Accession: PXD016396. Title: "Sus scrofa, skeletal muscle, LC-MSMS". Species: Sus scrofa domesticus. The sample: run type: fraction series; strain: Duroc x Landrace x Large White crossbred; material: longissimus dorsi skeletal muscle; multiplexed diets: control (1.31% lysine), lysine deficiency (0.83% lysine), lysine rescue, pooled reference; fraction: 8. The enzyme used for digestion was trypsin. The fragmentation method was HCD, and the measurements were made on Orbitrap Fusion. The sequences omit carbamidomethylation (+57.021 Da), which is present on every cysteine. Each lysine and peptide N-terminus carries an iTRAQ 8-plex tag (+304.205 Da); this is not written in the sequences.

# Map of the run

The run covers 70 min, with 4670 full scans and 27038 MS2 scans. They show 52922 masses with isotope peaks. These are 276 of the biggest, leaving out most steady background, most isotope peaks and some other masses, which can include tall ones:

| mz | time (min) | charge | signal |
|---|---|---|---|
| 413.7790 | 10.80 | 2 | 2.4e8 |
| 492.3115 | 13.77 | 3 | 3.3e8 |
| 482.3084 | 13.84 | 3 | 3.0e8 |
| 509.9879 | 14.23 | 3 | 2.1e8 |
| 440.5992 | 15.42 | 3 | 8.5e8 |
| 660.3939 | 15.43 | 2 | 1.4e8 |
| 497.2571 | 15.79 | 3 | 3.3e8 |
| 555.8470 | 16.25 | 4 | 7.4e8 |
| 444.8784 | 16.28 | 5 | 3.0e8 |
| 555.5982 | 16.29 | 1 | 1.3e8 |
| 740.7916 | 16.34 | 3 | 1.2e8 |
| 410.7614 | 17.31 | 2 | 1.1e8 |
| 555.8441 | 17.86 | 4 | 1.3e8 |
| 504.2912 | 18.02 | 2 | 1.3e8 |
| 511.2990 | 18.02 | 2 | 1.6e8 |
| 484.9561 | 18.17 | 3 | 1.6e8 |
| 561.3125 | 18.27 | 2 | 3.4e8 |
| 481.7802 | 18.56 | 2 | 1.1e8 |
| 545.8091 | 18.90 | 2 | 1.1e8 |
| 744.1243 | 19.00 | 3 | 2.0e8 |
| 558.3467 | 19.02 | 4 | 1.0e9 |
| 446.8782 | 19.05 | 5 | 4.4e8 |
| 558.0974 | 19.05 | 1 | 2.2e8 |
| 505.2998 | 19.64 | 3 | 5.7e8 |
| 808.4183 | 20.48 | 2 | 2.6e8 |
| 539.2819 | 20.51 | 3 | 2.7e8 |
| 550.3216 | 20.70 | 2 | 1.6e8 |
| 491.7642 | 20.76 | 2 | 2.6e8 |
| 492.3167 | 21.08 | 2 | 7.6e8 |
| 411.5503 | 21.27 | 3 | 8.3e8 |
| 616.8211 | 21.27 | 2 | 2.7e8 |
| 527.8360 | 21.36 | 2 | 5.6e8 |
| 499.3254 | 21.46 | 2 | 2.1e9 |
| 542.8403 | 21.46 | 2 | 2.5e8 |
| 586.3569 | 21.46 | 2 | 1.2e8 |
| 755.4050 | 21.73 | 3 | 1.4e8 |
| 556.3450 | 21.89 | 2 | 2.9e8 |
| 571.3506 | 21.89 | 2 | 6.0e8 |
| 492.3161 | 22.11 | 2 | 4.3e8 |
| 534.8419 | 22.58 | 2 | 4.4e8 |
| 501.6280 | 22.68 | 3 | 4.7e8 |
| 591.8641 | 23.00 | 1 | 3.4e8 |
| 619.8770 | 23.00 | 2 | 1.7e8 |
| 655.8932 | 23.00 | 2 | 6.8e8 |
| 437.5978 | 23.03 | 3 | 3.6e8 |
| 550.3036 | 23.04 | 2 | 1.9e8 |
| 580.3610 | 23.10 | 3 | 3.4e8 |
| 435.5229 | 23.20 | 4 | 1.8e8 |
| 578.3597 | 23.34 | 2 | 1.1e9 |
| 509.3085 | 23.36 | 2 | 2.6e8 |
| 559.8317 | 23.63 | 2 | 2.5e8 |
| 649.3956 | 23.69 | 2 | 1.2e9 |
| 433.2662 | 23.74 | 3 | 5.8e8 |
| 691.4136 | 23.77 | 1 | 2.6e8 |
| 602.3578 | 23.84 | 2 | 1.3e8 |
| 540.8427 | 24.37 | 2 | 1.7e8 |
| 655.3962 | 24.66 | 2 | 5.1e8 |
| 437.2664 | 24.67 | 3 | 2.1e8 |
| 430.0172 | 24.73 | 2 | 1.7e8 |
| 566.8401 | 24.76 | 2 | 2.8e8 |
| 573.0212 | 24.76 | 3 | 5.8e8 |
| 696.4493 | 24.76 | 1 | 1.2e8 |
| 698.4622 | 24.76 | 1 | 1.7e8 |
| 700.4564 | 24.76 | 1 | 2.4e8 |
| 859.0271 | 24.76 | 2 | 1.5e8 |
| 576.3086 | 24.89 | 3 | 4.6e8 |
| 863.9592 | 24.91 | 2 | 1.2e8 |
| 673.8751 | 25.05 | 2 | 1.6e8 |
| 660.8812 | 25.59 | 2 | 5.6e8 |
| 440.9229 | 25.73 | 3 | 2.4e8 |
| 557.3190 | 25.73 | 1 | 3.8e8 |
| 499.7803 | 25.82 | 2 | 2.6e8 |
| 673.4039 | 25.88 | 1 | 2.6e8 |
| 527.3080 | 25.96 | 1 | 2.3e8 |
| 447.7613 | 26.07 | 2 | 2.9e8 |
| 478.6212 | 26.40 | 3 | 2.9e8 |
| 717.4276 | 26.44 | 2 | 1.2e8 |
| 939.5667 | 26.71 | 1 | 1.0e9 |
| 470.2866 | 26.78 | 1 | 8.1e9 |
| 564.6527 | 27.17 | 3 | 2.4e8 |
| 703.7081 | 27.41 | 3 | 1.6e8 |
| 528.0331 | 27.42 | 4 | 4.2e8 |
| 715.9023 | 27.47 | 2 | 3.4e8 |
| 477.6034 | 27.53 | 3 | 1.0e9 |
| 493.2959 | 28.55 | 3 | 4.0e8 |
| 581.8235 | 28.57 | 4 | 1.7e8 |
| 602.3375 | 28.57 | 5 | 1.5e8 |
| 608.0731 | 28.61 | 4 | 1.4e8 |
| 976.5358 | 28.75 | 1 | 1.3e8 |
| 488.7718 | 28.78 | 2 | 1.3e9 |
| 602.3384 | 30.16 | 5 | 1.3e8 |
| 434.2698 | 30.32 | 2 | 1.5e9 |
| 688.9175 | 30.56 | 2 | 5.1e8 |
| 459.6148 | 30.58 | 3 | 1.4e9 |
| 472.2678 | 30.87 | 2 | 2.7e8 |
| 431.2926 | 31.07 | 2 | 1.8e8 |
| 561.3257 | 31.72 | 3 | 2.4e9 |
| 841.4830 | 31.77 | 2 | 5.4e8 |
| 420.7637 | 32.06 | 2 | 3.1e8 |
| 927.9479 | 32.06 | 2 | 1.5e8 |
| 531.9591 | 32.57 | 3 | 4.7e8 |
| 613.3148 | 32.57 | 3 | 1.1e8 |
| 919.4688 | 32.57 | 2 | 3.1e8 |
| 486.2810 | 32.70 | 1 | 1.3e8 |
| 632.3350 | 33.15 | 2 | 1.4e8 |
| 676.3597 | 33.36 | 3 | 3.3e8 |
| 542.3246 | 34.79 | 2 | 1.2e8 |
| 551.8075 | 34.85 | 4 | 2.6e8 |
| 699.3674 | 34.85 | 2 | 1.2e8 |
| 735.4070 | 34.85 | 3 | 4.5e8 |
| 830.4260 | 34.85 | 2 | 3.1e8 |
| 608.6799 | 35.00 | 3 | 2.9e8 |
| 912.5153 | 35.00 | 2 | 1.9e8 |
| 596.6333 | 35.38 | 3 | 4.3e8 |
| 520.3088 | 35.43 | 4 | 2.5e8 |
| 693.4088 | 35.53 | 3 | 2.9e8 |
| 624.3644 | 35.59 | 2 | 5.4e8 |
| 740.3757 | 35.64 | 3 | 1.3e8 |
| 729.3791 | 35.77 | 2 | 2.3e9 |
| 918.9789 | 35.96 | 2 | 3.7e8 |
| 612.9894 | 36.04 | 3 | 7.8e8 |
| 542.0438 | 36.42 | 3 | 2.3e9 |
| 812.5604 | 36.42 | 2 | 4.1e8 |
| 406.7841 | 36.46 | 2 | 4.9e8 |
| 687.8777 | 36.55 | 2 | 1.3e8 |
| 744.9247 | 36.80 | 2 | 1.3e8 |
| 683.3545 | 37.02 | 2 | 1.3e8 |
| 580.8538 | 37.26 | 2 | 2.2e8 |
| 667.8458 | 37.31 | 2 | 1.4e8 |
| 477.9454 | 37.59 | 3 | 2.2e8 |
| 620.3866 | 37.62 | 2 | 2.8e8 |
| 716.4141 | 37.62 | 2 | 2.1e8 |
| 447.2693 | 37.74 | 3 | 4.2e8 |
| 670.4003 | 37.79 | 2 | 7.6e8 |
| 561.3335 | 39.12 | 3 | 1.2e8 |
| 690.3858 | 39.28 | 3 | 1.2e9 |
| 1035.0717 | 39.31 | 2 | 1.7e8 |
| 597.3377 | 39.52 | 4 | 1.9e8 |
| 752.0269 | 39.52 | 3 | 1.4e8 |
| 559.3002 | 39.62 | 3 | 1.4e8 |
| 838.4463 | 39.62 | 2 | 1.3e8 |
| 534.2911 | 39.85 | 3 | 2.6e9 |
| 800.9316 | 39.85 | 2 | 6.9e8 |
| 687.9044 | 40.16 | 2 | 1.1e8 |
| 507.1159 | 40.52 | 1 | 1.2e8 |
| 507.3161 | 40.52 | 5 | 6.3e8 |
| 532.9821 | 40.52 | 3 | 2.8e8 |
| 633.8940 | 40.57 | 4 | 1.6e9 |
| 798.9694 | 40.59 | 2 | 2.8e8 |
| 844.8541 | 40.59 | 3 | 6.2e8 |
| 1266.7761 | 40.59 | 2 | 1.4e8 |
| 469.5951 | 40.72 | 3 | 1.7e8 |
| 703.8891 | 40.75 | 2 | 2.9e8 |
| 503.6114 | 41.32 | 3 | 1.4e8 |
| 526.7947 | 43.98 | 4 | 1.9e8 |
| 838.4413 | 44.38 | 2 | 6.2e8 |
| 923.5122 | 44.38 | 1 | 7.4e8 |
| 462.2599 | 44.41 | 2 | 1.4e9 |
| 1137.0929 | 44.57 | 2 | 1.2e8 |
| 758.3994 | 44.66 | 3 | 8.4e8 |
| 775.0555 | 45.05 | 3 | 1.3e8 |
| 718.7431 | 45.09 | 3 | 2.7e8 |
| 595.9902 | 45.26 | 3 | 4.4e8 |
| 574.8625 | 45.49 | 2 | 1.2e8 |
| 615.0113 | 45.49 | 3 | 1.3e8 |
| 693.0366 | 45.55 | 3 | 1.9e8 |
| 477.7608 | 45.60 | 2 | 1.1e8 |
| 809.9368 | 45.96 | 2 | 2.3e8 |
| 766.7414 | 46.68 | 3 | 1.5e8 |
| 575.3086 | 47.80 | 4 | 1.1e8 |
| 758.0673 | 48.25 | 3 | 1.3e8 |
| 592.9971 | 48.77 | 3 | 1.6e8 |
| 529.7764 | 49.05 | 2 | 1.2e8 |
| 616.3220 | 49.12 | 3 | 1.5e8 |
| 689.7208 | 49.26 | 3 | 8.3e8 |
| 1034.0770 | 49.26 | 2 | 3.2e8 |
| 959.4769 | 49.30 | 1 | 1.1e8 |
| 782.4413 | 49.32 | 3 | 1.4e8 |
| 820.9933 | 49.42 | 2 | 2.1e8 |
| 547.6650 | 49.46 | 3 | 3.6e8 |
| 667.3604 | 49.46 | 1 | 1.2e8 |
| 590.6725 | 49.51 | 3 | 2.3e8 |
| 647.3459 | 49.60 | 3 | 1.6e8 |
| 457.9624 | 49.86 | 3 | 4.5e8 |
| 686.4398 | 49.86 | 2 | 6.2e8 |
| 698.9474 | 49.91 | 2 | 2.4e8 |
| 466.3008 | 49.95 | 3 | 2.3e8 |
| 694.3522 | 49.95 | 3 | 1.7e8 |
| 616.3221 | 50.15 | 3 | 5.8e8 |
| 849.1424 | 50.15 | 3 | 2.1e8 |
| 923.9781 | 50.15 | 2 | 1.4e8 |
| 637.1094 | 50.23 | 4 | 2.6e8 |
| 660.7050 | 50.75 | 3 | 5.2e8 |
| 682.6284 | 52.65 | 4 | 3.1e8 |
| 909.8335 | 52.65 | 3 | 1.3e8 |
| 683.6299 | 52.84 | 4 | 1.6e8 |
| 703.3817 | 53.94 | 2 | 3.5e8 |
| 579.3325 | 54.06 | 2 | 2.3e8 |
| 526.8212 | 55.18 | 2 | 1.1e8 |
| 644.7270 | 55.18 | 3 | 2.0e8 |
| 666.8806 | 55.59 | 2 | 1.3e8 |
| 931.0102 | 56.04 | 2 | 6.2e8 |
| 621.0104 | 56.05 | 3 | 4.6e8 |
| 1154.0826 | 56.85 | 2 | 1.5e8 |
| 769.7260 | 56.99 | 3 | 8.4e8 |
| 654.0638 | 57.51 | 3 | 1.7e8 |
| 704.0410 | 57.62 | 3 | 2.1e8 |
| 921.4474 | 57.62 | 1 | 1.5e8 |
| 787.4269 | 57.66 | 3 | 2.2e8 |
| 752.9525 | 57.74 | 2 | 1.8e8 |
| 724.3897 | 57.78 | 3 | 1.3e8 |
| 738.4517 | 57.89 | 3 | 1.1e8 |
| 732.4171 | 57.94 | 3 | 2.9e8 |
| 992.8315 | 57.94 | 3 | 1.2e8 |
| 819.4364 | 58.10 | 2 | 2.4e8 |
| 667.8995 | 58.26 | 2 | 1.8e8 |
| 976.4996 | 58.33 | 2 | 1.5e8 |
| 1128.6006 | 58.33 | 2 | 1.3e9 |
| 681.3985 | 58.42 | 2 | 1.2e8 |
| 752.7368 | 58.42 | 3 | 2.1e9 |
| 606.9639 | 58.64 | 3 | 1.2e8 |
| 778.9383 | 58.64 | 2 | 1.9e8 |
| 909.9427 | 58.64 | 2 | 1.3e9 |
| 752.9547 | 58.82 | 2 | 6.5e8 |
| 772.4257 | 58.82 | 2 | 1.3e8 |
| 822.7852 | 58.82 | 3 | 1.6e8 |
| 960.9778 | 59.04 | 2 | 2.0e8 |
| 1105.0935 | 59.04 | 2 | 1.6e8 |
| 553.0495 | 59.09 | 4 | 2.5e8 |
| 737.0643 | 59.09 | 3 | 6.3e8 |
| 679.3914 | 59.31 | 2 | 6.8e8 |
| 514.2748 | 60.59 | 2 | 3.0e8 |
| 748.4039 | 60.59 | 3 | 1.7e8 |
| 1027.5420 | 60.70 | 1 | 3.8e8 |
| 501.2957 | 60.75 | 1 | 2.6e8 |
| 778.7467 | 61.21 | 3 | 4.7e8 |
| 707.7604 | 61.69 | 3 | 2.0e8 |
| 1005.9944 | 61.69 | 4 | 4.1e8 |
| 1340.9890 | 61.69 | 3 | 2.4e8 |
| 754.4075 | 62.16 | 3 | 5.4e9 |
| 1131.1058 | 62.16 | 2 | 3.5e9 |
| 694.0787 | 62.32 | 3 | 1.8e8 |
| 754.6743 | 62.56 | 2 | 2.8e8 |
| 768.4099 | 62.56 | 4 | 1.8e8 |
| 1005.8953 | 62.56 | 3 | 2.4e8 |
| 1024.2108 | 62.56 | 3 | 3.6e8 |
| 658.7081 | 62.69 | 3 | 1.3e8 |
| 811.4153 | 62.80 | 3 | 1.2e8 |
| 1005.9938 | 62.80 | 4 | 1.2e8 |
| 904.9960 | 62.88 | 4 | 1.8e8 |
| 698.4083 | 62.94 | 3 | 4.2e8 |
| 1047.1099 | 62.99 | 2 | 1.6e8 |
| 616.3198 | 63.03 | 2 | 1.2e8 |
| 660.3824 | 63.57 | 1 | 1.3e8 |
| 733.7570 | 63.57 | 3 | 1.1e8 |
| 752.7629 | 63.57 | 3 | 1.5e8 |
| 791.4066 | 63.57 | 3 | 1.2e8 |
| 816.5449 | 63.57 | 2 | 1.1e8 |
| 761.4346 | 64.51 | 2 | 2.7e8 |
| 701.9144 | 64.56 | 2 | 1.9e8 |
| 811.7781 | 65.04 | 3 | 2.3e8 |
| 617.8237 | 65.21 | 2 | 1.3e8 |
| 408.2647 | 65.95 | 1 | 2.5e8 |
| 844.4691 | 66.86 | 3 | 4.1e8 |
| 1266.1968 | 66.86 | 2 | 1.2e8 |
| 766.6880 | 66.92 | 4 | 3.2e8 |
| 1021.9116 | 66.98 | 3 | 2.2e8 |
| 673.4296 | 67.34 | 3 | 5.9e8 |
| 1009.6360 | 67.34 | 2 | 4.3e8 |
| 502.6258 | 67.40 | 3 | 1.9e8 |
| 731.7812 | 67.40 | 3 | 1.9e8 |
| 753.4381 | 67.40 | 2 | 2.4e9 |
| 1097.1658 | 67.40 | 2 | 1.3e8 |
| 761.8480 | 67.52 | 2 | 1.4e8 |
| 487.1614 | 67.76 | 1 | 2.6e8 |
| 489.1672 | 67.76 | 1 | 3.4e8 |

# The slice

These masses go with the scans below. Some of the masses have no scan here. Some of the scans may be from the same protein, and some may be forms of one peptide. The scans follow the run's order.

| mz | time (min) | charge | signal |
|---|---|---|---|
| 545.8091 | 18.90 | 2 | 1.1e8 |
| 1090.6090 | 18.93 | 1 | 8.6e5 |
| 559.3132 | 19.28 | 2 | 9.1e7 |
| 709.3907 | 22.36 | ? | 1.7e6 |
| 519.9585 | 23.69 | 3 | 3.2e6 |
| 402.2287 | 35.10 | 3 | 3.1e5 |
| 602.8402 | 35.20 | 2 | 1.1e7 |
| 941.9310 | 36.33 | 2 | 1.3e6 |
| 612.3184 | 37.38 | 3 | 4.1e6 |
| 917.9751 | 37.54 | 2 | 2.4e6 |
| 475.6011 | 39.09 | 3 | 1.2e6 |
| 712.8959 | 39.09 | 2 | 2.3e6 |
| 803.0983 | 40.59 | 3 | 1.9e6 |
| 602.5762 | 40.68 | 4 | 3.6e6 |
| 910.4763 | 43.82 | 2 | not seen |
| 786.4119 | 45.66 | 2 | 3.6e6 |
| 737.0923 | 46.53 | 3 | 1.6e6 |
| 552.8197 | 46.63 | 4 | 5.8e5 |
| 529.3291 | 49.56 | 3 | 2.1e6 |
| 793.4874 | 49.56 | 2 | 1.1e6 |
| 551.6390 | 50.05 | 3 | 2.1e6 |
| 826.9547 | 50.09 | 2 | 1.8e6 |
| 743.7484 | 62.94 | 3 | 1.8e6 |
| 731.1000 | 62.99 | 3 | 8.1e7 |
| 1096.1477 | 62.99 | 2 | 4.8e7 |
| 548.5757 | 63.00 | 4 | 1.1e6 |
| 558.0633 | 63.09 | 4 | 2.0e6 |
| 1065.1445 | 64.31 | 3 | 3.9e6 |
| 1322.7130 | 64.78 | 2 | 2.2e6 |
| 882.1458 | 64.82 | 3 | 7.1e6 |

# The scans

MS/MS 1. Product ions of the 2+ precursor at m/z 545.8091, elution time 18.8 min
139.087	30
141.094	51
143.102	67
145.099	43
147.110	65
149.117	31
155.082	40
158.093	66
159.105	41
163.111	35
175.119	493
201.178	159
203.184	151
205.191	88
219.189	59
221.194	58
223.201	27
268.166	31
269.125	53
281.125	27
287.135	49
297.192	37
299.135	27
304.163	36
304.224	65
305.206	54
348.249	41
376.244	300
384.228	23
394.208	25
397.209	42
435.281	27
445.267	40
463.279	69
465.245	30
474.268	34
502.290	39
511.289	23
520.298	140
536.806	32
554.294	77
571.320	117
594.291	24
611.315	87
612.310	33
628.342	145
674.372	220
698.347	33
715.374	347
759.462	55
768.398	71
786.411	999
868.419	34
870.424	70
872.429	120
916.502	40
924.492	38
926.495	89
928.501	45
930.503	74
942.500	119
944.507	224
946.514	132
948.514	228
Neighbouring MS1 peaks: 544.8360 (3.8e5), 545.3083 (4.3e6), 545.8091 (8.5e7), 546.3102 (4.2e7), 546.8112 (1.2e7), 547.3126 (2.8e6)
Putative peptide: ASGPGLER (99%)
Ion assignments: {"y1-NH3": 158.093, "y1": 175.119, "int PGL": 268.166, "y2-NH3": 287.135, "int SGPG": 299.135, "y2": 304.163, "a1": 348.249, "b1": 376.244, "int PGLE": 397.209, "a2": 435.281, "b2-H2O": 445.267, "b2": 463.279, "y4": 474.268, "b3-H2O": 502.290, "b3": 520.298, "p-H2O++": 536.806, "y5-NH3": 554.294, "y5": 571.320, "y6-NH3": 611.315, "y6": 628.342, "b5": 674.372, "y7-NH3": 698.347, "y7": 715.374, "b7": 916.502}

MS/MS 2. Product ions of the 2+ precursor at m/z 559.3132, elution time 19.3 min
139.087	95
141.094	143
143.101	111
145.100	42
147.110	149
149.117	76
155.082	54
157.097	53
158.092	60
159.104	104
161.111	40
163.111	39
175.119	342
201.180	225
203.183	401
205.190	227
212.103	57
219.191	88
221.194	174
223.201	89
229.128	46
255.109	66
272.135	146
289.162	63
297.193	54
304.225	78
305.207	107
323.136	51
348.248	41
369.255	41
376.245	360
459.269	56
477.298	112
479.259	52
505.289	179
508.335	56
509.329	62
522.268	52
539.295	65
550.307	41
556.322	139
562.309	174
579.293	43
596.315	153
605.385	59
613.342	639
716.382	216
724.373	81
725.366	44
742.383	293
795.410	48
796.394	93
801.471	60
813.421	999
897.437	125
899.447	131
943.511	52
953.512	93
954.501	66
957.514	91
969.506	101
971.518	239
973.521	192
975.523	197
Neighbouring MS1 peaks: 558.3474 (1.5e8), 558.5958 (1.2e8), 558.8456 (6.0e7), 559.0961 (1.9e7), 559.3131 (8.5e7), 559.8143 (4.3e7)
Putative peptide: AEGPGLNR (99%)
Ion assignments: {"y1-NH3": 158.092, "y1": 175.119, "int GPG": 212.103, "y2-NH3": 272.135, "y2": 289.162, "b1": 376.245, "y4": 459.269, "a2": 477.298, "b2": 505.289, "y5-NH3": 539.295, "p-H2O++": 550.307, "y5": 556.322, "b3": 562.309, "y6-NH3": 596.315, "y6": 613.342, "b5": 716.382, "y7-H2O": 724.373, "y7-NH3": 725.366, "y7": 742.383, "b7": 943.511}

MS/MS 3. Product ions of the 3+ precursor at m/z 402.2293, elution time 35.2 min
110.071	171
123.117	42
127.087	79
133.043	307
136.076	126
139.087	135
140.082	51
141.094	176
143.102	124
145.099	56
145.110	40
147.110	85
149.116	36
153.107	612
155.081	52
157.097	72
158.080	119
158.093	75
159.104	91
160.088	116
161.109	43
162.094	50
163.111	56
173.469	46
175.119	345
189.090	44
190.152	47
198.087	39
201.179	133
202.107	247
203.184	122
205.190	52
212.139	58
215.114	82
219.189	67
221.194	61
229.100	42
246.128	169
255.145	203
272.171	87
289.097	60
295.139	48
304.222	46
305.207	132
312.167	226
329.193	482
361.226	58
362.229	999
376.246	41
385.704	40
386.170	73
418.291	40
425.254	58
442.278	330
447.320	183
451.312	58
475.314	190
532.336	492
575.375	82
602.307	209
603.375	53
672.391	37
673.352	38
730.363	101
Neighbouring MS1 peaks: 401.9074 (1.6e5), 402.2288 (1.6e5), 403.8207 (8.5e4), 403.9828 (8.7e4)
Putative peptide: GLGACLGPR (99%)
Ion assignments: {"int GP-CO": 127.087, "imm(C(cam))": 133.043, "int GP": 155.081, "y1-NH3": 158.093, "y1": 175.119, "y2-NH3": 255.145, "y2": 272.171, "int GAC": 289.097, "y3-NH3": 312.167, "y3": 329.193, "b1": 362.229, "y4-NH3": 425.254, "y4": 442.278, "a2": 447.320, "b2": 475.314, "b3": 532.336, "y5": 602.307, "b4": 603.375, "y6": 673.352, "y7": 730.363}

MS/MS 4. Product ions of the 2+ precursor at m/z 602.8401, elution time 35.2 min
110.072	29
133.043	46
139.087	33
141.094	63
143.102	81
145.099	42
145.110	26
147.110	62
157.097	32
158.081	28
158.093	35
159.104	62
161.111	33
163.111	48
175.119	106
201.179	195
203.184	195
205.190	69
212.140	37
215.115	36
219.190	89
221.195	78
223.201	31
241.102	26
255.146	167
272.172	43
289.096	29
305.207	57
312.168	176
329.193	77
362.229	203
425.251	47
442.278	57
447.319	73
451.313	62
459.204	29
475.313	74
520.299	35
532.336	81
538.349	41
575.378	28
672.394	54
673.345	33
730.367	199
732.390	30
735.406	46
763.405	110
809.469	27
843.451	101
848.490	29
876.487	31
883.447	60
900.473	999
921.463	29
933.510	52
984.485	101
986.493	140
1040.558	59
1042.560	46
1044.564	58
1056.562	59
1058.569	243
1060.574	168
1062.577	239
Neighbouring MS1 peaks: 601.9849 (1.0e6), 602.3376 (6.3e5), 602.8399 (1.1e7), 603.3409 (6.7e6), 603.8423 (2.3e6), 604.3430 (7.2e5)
The same neutral mass as scan 3, at another charge and at about the same time. The peaks in common include that scan's b2, b3, y1, y2, y3, y4, y6 and y7.
Putative peptide: GLGACLGPR (99%)
Ion assignments: {"imm(C(cam))": 133.043, "y1-NH3": 158.093, "y1": 175.119, "y2-NH3": 255.146, "y2": 272.172, "int GAC": 289.096, "y3-NH3": 312.168, "y3": 329.193, "b1": 362.229, "y4-NH3": 425.251, "y4": 442.278, "a2": 447.319, "b2": 475.313, "b3": 532.336, "y6": 673.345, "y7": 730.367, "b5": 763.405, "y8": 843.451, "b6": 876.487, "b7": 933.510}

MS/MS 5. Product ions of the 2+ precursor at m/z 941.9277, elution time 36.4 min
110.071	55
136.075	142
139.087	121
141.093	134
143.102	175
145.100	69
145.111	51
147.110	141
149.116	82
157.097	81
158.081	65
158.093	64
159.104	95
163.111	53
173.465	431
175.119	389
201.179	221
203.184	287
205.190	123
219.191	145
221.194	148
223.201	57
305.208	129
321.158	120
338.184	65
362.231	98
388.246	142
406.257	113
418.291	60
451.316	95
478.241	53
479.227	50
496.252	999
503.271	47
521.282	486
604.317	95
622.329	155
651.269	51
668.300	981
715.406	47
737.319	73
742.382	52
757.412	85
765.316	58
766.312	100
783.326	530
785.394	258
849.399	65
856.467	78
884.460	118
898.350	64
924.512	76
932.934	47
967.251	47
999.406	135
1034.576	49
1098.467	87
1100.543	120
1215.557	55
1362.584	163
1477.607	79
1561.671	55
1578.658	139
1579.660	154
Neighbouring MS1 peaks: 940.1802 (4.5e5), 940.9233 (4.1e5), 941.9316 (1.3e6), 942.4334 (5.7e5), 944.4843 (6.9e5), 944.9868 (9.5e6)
Putative peptide: TDTYVTDN(deam)GDGTYR (99%)
Ion assignments: {"imm(Y)": 136.075, "y1-NH3": 158.093, "y1": 175.119, "y2-NH3": 321.158, "y2": 338.184, "b1": 406.257, "y4-H2O": 478.241, "y4-NH3": 479.227, "y4": 496.252, "b2-H2O": 503.271, "b2": 521.282, "b3-H2O": 604.317, "b3": 622.329, "y6-NH3": 651.269, "y6": 668.300, "y7-H2O": 765.316, "y7-NH3": 766.312, "y7": 783.326, "b4": 785.394, "a5": 856.467, "b5": 884.460, "y8": 898.350, "p-H2O++": 932.934, "y9": 999.406, "y10": 1098.467, "b7": 1100.543, "b8": 1215.557, "y12": 1362.584, "y13": 1477.607}

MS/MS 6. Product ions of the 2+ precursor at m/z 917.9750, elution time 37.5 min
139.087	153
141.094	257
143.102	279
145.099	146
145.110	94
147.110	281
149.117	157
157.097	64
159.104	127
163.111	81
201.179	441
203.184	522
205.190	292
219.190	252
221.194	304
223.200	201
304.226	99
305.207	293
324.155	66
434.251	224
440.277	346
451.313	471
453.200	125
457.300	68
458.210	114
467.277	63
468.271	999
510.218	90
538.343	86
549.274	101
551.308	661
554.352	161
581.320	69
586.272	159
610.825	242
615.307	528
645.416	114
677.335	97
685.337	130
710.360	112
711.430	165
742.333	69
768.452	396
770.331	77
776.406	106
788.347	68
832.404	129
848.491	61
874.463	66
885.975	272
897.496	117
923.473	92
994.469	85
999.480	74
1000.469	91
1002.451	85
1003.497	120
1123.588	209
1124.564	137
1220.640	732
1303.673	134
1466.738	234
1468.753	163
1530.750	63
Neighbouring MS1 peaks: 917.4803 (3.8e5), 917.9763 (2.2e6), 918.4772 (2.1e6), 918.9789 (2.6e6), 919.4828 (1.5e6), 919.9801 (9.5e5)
Putative peptide: YM(ox)PPEEGPYK (99%)
Ion assignments: {"int PPE": 324.155, "a1": 440.277, "y1": 451.313, "b1": 468.271, "int PPEEG": 510.218, "b2-CH4SO": 551.308, "y8++": 610.825, "b2": 615.307, "y3": 711.430, "y4": 768.452, "p-CH4SO++": 885.975, "y5": 897.496, "b6-CH4SO": 1003.497, "y7": 1123.588, "y8": 1220.640, "y9-CH4SO": 1303.673}

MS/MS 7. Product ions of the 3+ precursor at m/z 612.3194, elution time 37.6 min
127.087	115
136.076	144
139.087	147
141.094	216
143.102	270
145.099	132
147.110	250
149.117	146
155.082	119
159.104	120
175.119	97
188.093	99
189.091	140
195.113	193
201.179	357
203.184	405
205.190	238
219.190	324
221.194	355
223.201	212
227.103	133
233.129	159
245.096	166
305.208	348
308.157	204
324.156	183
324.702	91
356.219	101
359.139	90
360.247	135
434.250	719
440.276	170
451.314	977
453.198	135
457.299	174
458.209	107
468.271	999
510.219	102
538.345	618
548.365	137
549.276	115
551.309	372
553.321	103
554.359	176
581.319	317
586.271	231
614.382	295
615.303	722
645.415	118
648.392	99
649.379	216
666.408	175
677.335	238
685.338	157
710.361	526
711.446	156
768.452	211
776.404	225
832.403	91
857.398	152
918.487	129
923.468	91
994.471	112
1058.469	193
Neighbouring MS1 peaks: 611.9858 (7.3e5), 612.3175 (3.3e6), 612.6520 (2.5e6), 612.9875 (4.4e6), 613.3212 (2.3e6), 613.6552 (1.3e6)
Same neutral mass as scan 6, at another charge and at about the same time. Recurring here: scan 6's b1, b2, y1, y3 and y4.
Putative peptide: YM(ox)PPEEGPYK (99%)
Ion assignments: {"imm(Y)": 136.076, "int PPE": 324.156, "y3++": 356.219, "a1": 440.276, "y1": 451.314, "int PPEE": 453.198, "b1": 468.271, "int PPEEG": 510.219, "b2-CH4SO": 551.309, "y2": 614.382, "b2": 615.303, "y3": 711.446, "y4": 768.452}

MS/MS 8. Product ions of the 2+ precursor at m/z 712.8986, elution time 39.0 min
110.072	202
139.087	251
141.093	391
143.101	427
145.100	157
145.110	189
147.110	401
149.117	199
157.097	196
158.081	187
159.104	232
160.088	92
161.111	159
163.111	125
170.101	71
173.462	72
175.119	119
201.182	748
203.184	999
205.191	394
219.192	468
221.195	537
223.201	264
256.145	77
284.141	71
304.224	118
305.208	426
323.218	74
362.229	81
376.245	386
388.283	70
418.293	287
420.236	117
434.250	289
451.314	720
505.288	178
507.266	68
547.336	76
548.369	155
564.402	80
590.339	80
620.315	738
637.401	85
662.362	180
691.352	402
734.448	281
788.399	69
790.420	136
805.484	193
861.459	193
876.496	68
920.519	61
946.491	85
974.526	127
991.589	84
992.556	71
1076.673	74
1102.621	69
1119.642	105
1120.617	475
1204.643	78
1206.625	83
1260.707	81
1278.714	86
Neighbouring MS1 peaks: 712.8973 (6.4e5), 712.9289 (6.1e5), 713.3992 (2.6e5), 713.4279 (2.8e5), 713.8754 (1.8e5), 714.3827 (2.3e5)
Putative peptide: AEDAPWK (99%)
Ion assignments: {"intact tag": 305.208, "b1": 376.245, "y1": 451.314, "b2": 505.288, "b3": 620.315, "y2": 637.401, "b4": 691.352, "y3": 734.448, "b5": 788.399, "y4": 805.484, "y5": 920.519}

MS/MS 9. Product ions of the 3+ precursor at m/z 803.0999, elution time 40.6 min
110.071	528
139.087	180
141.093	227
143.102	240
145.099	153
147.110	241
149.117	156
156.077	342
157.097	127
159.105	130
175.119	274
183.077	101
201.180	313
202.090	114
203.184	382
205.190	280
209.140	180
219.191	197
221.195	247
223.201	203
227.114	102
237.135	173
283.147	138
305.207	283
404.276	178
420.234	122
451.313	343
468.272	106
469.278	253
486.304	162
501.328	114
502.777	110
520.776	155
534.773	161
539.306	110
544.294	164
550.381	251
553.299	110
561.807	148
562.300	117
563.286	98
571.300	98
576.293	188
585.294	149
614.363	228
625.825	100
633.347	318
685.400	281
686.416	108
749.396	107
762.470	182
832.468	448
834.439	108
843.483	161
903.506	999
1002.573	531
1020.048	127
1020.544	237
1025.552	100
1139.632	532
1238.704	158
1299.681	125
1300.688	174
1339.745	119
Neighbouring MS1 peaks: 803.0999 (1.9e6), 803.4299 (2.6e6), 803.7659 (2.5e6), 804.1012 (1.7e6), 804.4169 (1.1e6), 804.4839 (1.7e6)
Putative peptide: PVM(ox)EGPHTVHVAFAGAPITR (95%)
Ion assignments: {"imm(H)": 110.071, "y1": 175.119, "int VH-CO": 209.140, "int VH": 237.135, "y4-NH3": 469.278, "y4": 486.304, "b7++": 534.773, "y11-NH3++": 561.807, "b8-H2O++": 576.293, "b8++": 585.294, "y6": 614.363, "b9-H2O++": 625.825, "y7": 685.400, "y8": 832.468, "b5": 834.439, "y9": 903.506, "y10": 1002.573, "y11": 1139.632, "y12": 1238.704, "y13": 1339.745}

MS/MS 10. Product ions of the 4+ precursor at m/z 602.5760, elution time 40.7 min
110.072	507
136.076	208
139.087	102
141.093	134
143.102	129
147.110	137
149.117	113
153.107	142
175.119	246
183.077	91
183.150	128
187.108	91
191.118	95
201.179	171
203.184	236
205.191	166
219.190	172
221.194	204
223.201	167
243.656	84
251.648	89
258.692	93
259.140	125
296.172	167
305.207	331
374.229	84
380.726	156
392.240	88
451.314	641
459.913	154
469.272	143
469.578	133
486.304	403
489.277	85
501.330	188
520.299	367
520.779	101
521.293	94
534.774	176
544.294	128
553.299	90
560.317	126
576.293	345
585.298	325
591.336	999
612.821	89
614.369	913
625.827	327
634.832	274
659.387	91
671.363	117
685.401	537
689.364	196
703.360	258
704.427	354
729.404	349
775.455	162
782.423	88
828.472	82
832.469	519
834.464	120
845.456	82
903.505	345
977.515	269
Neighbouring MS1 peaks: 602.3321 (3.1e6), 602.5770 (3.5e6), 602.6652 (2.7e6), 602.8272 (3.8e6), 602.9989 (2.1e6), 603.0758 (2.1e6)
The same neutral mass as scan 9, at another charge and at about the same time. The peaks in common include scan 9's b7++, b8++, y1, y4, y6, y7, y8 and y9.
Putative peptide: PVM(ox)EGPHTVHVAFAGAPITR (85%) / PVMEGP(ox)HTVHVAFAGAPITR (10%)
The site of the modification is ambiguous.
Ion assignments (first sequence): {"imm(H)": 110.072, "y1": 175.119, "y4++": 243.656, "y2-NH3": 259.140, "y4-NH3": 469.272, "y4": 486.304, "b2": 501.330, "b7++": 534.774, "y16+++": 544.294, "b8-H2O++": 576.293, "b8++": 585.298, "y6": 614.369, "b9-H2O++": 625.827, "b9++": 634.832, "int PHTVHV": 671.363, "y7": 685.401, "b10++": 703.360, "y8": 832.469, "y9": 903.505}

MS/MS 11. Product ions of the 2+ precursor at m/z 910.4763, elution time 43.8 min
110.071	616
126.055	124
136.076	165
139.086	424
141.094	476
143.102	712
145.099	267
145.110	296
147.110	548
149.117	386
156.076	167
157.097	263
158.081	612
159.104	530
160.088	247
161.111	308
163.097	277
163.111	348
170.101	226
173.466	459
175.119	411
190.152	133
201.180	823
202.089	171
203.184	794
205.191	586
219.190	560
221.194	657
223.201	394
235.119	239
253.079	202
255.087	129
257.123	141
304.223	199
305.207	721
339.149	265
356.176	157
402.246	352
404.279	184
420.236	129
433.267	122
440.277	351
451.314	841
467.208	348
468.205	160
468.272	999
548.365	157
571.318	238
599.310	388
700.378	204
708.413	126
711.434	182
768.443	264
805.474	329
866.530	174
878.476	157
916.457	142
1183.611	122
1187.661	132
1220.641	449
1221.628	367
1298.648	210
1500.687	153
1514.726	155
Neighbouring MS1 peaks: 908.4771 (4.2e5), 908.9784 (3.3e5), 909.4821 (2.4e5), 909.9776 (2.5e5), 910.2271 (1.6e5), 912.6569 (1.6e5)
Putative peptide: YMPPEEGPYK with an M+1 precursor (98%)
Ion assignments: {"imm(Y)": 136.076, "intact tag": 305.207, "a1": 440.277, "y1": 451.314, "b1": 468.272, "a2": 571.318, "b2": 599.310, "y3": 711.434, "y4": 768.443, "y8": 1220.641}

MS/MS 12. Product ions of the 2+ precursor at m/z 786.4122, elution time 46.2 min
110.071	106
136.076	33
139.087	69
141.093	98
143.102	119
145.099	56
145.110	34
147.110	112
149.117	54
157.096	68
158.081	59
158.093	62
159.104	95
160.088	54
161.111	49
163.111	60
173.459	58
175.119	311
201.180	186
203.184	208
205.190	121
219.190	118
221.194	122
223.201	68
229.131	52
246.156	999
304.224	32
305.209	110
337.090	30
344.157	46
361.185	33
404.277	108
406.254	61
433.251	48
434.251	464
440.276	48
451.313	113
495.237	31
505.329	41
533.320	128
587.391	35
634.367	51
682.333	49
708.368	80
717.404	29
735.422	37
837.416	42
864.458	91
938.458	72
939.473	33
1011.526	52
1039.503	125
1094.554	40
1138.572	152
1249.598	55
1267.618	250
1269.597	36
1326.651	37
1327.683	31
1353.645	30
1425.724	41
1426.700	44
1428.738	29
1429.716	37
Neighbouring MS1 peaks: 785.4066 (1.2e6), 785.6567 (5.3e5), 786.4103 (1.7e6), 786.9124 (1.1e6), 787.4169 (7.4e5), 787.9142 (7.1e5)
Putative peptide: EVTTEFTVDAR (99%)
Ion assignments: {"y1-NH3": 158.093, "y1": 175.119, "y2-NH3": 229.131, "y2": 246.156, "y3-NH3": 344.157, "y3": 361.185, "a1": 406.254, "b1": 434.251, "a2": 505.329, "b2": 533.320, "b3": 634.367, "y6": 708.368, "b4-H2O": 717.404, "b4": 735.422, "y7": 837.416, "b5": 864.458, "y8": 938.458, "b6": 1011.526, "y9": 1039.503, "b7-H2O": 1094.554, "y10": 1138.572, "b9": 1326.651}

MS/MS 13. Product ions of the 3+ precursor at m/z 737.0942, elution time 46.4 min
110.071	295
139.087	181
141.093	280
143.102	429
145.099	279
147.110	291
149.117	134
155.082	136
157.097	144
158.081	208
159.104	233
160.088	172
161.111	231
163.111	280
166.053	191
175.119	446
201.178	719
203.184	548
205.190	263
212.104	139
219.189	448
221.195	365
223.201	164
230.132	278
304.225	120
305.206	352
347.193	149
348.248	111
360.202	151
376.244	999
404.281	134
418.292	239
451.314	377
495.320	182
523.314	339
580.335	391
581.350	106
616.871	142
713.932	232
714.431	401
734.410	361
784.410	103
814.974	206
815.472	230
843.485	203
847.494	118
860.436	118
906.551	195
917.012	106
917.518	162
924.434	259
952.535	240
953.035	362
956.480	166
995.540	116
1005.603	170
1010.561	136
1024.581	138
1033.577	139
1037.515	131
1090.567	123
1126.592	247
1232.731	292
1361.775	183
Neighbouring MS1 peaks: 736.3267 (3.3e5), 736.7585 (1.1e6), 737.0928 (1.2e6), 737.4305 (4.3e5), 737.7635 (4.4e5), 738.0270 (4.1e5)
Putative peptide: AFGPGLEGGLVNKANR with an M+1 precursor (99%)
Ion assignments: {"y1": 175.119, "int GPG": 212.104, "a1": 348.248, "y3": 360.202, "b1": 376.244, "a2": 495.320, "b2": 523.314, "b3": 580.335, "y9++": 616.871, "b5": 734.410, "y13++": 814.974, "y13++ M+1": 815.472, "y14++": 843.485, "b6": 847.494, "y5": 906.551, "y15++": 917.012, "y15++ M+1": 917.518, "y6": 1005.603, "b8": 1033.577, "b9": 1090.567, "y9": 1232.731, "y10": 1361.775}

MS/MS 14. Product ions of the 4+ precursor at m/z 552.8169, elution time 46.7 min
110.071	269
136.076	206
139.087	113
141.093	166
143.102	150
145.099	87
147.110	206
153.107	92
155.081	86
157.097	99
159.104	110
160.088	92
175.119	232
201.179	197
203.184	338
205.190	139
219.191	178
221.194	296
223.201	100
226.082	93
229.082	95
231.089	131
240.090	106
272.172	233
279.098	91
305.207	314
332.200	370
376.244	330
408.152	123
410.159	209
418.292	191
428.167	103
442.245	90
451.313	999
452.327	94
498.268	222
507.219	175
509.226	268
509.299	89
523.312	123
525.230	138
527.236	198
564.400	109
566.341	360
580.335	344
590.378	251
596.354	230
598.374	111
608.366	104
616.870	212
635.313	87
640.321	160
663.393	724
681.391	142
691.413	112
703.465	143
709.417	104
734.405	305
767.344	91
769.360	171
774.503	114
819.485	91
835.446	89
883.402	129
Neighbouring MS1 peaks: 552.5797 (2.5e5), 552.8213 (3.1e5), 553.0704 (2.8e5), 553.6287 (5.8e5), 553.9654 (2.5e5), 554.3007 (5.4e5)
Putative peptide: AFGPGLEGGLVNKANR (90%)
Ion assignments: {"y1": 175.119, "intact tag": 305.207, "b1": 376.244, "b2": 523.312, "b3": 580.335, "y9-NH3++": 608.366, "y9++": 616.870, "y10++": 681.391, "b5": 734.405}

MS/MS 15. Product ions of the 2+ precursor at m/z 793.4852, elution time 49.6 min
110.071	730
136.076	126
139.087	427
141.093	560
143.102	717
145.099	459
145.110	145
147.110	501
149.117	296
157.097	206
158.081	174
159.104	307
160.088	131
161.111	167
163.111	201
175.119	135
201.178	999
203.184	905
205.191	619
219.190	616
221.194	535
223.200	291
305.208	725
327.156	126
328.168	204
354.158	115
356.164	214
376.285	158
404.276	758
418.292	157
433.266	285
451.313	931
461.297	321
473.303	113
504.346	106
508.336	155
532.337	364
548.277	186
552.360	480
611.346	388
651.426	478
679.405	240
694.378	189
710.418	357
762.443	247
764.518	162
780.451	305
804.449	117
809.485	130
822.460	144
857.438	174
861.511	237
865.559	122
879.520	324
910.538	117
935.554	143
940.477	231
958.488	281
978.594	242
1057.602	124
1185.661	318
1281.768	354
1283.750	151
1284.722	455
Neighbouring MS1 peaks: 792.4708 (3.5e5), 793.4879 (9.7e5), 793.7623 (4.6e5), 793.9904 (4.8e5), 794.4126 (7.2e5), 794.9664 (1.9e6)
Putative peptide: PATFTIVTK (90%)
Ion assignments: {"intact tag": 305.208, "y1": 451.313, "b2": 473.303, "y2": 552.360, "y3": 651.426, "y4": 764.518, "b5-H2O": 804.449, "b5": 822.460, "y5": 865.559, "b6": 935.554}

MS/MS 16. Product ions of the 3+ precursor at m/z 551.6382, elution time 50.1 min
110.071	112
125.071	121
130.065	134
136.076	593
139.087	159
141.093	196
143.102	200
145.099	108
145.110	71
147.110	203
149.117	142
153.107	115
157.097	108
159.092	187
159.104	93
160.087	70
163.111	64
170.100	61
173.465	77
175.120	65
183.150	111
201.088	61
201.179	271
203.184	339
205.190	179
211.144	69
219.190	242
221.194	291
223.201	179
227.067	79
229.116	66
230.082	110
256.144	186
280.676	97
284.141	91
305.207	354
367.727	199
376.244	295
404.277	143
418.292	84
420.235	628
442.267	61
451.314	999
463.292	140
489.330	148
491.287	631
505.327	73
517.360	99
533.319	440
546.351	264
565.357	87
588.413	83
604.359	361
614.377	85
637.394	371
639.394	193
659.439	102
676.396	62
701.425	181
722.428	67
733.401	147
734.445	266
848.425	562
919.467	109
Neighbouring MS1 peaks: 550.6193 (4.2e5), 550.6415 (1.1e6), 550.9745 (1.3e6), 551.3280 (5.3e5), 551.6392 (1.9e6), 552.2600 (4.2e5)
Compared with scan 8, the neutral mass is about 228.11 Da heavier. Recurring here: scan 8's y1, y2 and y3. Moved by the same mass: that scan's b1 to 604.359 (b3 here), b2 to 733.401 (b4 here), b3 to 848.425 (b5 here), b4 to 919.467 (b6 here).
Putative peptide: DLAEDAPWK (98%)
Ion assignments: {"imm(W)": 159.092, "y3++": 367.727, "b1": 420.235, "y1": 451.314, "a2": 505.327, "b2": 533.319, "b3": 604.359, "y2": 637.394, "b4": 733.401, "y3": 734.445, "b5": 848.425, "b6": 919.467}

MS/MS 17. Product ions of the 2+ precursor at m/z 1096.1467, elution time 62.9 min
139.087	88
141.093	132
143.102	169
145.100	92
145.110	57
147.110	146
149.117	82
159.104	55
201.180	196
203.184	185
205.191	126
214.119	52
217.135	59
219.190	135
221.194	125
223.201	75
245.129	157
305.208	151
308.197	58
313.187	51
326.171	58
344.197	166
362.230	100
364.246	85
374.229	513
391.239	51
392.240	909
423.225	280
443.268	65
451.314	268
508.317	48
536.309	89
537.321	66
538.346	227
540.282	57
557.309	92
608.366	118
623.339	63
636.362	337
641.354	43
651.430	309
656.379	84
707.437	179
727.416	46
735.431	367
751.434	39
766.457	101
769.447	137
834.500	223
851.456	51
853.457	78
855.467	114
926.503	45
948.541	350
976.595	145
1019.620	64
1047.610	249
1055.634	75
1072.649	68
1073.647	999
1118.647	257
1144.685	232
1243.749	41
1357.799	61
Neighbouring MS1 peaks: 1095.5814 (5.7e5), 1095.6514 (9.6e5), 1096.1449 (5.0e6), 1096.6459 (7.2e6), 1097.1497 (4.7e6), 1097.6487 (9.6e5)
Putative peptide: SPFVVNVAPPLDLSK (99%)
Ion assignments: {"int VN": 214.119, "int PF-CO": 217.135, "int PF": 245.129, "int PPL": 308.197, "int VVN": 313.187, "int PLD": 326.171, "int PFV": 344.197, "a1": 364.246, "b1": 392.240, "int PPLD": 423.225, "y1": 451.314, "int PPLDL": 536.309, "y7++": 537.321, "y2": 538.346, "int PFVVN": 557.309, "a3": 608.366, "int PPLDLS": 623.339, "b3": 636.362, "y3": 651.430, "a4": 707.437, "b4": 735.431, "y4": 766.457, "b5": 834.500, "b6": 948.541, "y6": 976.595, "a7": 1019.620, "b7": 1047.610, "y7-H2O": 1055.634, "y7": 1073.647, "b8": 1118.647, "y8": 1144.685, "y9": 1243.749, "y10": 1357.799}

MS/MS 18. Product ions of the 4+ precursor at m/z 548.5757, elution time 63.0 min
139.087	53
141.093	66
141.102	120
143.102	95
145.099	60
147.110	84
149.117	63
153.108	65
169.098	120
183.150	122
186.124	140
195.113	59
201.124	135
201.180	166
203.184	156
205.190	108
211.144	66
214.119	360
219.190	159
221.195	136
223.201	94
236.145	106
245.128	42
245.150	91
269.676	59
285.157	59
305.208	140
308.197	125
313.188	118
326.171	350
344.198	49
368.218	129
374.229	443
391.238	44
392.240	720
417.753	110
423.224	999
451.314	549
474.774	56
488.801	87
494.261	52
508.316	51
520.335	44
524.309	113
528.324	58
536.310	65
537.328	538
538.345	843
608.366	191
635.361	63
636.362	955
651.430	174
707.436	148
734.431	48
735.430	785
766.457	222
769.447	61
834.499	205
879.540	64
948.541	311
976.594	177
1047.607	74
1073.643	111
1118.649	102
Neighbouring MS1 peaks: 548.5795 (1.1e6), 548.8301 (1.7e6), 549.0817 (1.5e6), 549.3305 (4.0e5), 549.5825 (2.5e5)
The same neutral mass as scan 17, in a different charge state and at about the same time. The peaks in common include scan 17's b8, y1, y2, y3, y4, y6, y7 and y7++.
Putative peptide: SPFVVNVAPPLDLSK (99%)
Ion assignments: {"int AP-CO": 141.102, "int AP": 169.098, "int PL-CO": 183.150, "int VN-CO": 186.124, "int PP": 195.113, "int LS": 201.124, "int PL": 211.144, "int VN": 214.119, "int PF": 245.128, "y2++": 269.676, "intact tag": 305.208, "int PPL": 308.197, "int VVN": 313.188, "int PLD": 326.171, "b1": 392.240, "int PPLD": 423.224, "y1": 451.314, "y6++": 488.801, "y2-H2O": 520.335, "y7-H2O++": 528.324, "y7++": 537.328, "y2": 538.345, "a3": 608.366, "b3": 636.362, "y3": 651.430, "a4": 707.436, "b4": 735.430, "y4": 766.457, "b5": 834.499, "y5": 879.540, "b6": 948.541, "y6": 976.594, "b7": 1047.607, "y7": 1073.643, "b8": 1118.649}

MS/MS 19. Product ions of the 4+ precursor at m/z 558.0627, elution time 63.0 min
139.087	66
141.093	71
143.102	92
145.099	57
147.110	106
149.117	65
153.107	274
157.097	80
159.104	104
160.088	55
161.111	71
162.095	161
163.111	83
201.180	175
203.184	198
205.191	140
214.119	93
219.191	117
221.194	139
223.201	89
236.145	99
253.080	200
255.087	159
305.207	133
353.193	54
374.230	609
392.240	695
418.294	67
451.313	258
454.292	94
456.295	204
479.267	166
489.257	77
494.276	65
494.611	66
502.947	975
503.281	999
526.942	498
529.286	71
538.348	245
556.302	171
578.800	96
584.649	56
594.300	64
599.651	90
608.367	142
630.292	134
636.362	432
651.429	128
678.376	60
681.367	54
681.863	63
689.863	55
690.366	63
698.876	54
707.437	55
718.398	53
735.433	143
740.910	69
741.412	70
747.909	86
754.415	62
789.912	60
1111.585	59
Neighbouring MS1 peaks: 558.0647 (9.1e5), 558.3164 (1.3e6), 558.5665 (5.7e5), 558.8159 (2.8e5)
Compared with scan 17, the neutral mass is about 37.94 Da heavier. Recurring here: scan 17's b1, b3, b4, y1, y2 and y3. Shifted by that mass, divided by the ion's charge: that scan's y7 to 1111.585, y7++ to 556.302.
Putative peptide: SPFVVNVAPPLDLSK + a calcium ion in place of two protons (+37.947 Da) (site open) (90%)
Ion assignments: {"b1": 392.240, "y1": 451.313, "y2": 538.348, "y7++": 556.302, "a3": 608.367, "b3": 636.362, "y3": 651.429, "y10-NH3++": 689.863, "y10-NH3++ M+1": 690.366, "a4": 707.437, "b4": 735.433, "y11++": 747.909, "y7": 1111.585}

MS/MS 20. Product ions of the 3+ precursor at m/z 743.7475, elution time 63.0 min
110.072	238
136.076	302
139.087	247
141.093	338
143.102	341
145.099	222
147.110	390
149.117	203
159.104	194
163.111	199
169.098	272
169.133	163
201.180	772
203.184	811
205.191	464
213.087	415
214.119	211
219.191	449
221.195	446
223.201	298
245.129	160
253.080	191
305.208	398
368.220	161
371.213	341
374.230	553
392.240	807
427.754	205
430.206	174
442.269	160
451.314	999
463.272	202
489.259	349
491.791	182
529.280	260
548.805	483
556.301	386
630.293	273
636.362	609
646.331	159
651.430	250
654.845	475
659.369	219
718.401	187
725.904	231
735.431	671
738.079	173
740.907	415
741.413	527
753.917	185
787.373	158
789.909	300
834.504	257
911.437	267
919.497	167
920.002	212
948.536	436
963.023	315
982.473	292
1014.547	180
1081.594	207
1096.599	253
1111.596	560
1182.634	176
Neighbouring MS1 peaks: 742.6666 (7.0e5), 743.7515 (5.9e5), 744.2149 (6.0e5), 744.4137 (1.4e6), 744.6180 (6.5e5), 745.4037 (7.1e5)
The same neutral mass as scan 19, in a different charge state and at about the same time. Shared peaks include scan 19's b1, b3, b4, y1, y3, y7 and y7++.
Putative peptide: SPFVVNVAPPLDLSK plus a calcium ion in place of two protons (+37.947 Da), site not determined (90%)
Ion assignments: {"intact tag": 305.208, "b1": 392.240, "y1": 451.314, "y7++": 556.301, "b3": 636.362, "y3": 651.430, "b4": 735.431, "p-NH3+++": 738.079, "y4-NH3": 787.373, "b5": 834.504, "y14++": 919.497, "y14++ M+1": 920.002, "b6": 948.536, "y6": 1014.547, "y7": 1111.596, "y8": 1182.634}

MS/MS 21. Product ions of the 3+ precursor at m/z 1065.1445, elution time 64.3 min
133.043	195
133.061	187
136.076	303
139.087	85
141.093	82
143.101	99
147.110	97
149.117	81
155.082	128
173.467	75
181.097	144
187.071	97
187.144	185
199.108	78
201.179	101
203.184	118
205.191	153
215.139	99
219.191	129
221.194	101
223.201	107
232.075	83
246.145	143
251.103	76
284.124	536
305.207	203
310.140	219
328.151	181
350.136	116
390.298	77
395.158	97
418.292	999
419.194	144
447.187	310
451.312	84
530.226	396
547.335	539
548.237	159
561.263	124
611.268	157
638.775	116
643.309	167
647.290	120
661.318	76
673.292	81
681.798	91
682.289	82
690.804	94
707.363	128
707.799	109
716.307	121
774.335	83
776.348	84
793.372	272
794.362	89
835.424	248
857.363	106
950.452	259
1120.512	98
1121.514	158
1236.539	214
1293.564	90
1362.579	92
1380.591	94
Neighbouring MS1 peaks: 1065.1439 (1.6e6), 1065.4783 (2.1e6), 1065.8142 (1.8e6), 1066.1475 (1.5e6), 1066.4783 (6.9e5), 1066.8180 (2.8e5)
Putative peptide: IECQDNGDGSCAVSYLPTEPGEYTIN (99%)
Ion assignments: {"imm(C(cam))": 133.043, "y1": 133.061, "imm(Y)": 136.076, "y2": 246.145, "int EPG": 284.124, "int PTE-H2O": 310.140, "int PTE": 328.151, "int GEY": 350.136, "a1": 390.298, "b1": 418.292, "int PGEY": 447.187, "b2": 547.335, "int PTEPGE": 611.268, "int PGEYTI": 661.318, "b3": 707.363, "y7-NH3": 776.348, "y7": 793.372, "b4": 835.424, "b5": 950.452, "y10": 1120.512, "b7": 1121.514, "b8": 1236.539, "b9": 1293.564, "b10-H2O": 1362.579, "b10": 1380.591}

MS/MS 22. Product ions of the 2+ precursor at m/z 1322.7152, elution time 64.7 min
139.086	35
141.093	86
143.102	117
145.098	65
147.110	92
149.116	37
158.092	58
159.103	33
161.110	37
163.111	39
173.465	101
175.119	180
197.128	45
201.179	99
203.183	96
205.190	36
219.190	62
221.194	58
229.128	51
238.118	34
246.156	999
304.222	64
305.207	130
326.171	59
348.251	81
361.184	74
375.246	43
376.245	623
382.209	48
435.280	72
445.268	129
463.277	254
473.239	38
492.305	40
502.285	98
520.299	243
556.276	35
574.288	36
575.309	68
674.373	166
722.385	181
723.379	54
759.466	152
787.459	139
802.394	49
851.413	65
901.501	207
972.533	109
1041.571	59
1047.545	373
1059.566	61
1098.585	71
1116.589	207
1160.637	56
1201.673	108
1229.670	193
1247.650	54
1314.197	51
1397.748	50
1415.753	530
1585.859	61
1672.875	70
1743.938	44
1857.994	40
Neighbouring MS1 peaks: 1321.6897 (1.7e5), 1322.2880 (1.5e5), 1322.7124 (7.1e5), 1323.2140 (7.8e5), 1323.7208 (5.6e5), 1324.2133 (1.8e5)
Putative peptide: ASGPGLNASGIPASLPVEFTIDAR (99%)
Ion assignments: {"y1-NH3": 158.092, "y1": 175.119, "int PV": 197.128, "y2-NH3": 229.128, "y2": 246.156, "int PVE": 326.171, "a1": 348.251, "y3": 361.184, "b1": 376.245, "int PGLN": 382.209, "a2": 435.280, "b2-H2O": 445.268, "b2": 463.277, "int PVEF": 473.239, "a3": 492.305, "b3-H2O": 502.285, "b3": 520.299, "int PVEFT": 574.288, "y5": 575.309, "b5": 674.373, "y6": 722.385, "a6": 759.466, "b6": 787.459, "y7": 851.413, "b7": 901.501, "b8": 972.533, "b9-H2O": 1041.571, "y9": 1047.545, "b9": 1059.566, "b10-H2O": 1098.585, "b10": 1116.589, "y10": 1160.637, "a11": 1201.673, "b11": 1229.670, "y11": 1247.650, "p-NH3++": 1314.197, "b13": 1397.748, "y13": 1415.753, "y15": 1585.859, "y16": 1672.875, "y17": 1743.938, "y18": 1857.994}

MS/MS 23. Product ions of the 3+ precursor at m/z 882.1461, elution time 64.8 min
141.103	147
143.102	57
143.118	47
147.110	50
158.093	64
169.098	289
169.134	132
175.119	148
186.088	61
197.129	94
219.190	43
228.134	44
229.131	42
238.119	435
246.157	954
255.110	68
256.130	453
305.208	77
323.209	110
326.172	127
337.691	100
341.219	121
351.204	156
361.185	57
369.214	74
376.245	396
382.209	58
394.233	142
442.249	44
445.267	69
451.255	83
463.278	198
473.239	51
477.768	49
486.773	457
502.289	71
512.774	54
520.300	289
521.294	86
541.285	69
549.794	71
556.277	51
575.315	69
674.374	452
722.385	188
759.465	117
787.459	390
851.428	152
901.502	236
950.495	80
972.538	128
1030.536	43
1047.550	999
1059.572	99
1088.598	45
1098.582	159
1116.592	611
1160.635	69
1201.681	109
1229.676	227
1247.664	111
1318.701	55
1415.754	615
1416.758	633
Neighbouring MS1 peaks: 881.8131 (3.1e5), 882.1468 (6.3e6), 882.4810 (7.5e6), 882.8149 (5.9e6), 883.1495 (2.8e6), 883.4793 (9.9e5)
Same neutral mass as scan 22, in a different charge state and at about the same time. Shared peaks include scan 22's y3, y5, y6, y7, y9, y10, y11 and y13.
Putative peptide: ASGPGLNASGIPASLPVEFTIDAR (99%)
Ion assignments: {"int PA-CO": 141.103, "y1-NH3": 158.093, "int PA": 169.098, "int PV-CO": 169.134, "y1": 175.119, "int NA": 186.088, "int PV": 197.129, "int LN": 228.134, "y2-NH3": 229.131, "int PAS-H2O": 238.119, "y2": 246.157, "int PAS": 256.130, "int PVE": 326.172, "y3": 361.185, "int IPAS": 369.214, "b1": 376.245, "int PGLN": 382.209, "b2-H2O": 445.267, "b2": 463.278, "int PVEF": 473.239, "b3-H2O": 502.289, "b3": 520.300, "y5": 575.315, "b5": 674.374, "y6": 722.385, "a6": 759.465, "b6": 787.459, "y7": 851.428, "b7": 901.502, "y8": 950.495, "b8": 972.538, "y9-NH3": 1030.536, "y9": 1047.550, "b9": 1059.572, "a10": 1088.598, "b10-H2O": 1098.582, "b10": 1116.592, "y10": 1160.635, "a11": 1201.681, "b11": 1229.676, "y11": 1247.664, "y12": 1318.701, "y13": 1415.754, "y13 M+1": 1416.758}

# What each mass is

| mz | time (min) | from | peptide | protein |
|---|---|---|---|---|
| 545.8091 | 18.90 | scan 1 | ASGPGLER | FLNC |
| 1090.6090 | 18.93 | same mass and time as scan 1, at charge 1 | ASGPGLER | FLNC |
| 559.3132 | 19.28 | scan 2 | AEGPGLNR | FLNC |
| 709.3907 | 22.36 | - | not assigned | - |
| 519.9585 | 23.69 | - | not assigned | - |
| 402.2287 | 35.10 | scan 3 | GLGACLGPR | FLNC |
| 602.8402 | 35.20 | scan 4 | GLGACLGPR | FLNC |
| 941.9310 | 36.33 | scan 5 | TDTYVTDN(deam)GDGTYR | FLNC |
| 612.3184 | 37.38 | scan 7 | YM(ox)PPEEGPYK | FLNC |
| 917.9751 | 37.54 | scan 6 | YM(ox)PPEEGPYK | FLNC |
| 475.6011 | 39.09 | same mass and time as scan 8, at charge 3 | AEDAPWK | FLNC |
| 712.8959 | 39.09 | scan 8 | AEDAPWK | FLNC |
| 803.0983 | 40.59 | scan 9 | PVM(ox)EGPHTVHVAFAGAPITR | FLNC |
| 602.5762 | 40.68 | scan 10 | PVM(ox)EGPHTVHVAFAGAPITR (site uncertain) | FLNC |
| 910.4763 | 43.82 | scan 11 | YMPPEEGPYK with an M+1 precursor | FLNC |
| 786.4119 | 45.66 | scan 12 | EVTTEFTVDAR | FLNC |
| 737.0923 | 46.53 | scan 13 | AFGPGLEGGLVNKANR with an M+1 precursor | FLNC |
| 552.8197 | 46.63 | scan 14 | AFGPGLEGGLVNKANR | FLNC |
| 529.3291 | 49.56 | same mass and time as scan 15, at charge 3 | PATFTIVTK | FLNC |
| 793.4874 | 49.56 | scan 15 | PATFTIVTK | FLNC |
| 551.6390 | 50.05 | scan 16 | DLAEDAPWK | FLNC |
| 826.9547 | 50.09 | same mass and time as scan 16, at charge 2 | DLAEDAPWK | FLNC |
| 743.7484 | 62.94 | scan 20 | SPFVVNVAPPLDLSK, carrying a calcium ion in place of two protons (+37.947 Da) at an undetermined site | FLNC |
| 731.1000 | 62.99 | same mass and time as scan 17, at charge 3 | SPFVVNVAPPLDLSK | FLNC |
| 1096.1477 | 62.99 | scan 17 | SPFVVNVAPPLDLSK | FLNC |
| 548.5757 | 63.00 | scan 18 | SPFVVNVAPPLDLSK | FLNC |
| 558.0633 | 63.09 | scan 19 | SPFVVNVAPPLDLSK with a calcium ion in place of two protons (+37.947 Da); the site is not settled | FLNC |
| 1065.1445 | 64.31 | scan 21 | IECQDNGDGSCAVSYLPTEPGEYTIN | FLNC |
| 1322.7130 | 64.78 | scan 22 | ASGPGLNASGIPASLPVEFTIDAR | FLNC |
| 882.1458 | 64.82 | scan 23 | ASGPGLNASGIPASLPVEFTIDAR | FLNC |

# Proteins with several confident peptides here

- Scans 1, 2, 3, 4, 5, 6, 7, 8, 9, 10, 11, 12, 13, 14, 15, 16, 17, 18, 19, 20, 21, 22 and 23: 14 peptides of Filamin C (FLNC, A0A8D0QL10). These scans cover residues 28-36, 443-462, 894-901, 976-990, 1050-1059, 1129-1154, 1182-1189, 1290-1300, 1322-1335, 1377-1392, 1566-1589, 1671-1679 and 1893-1901 of its 2741 residues.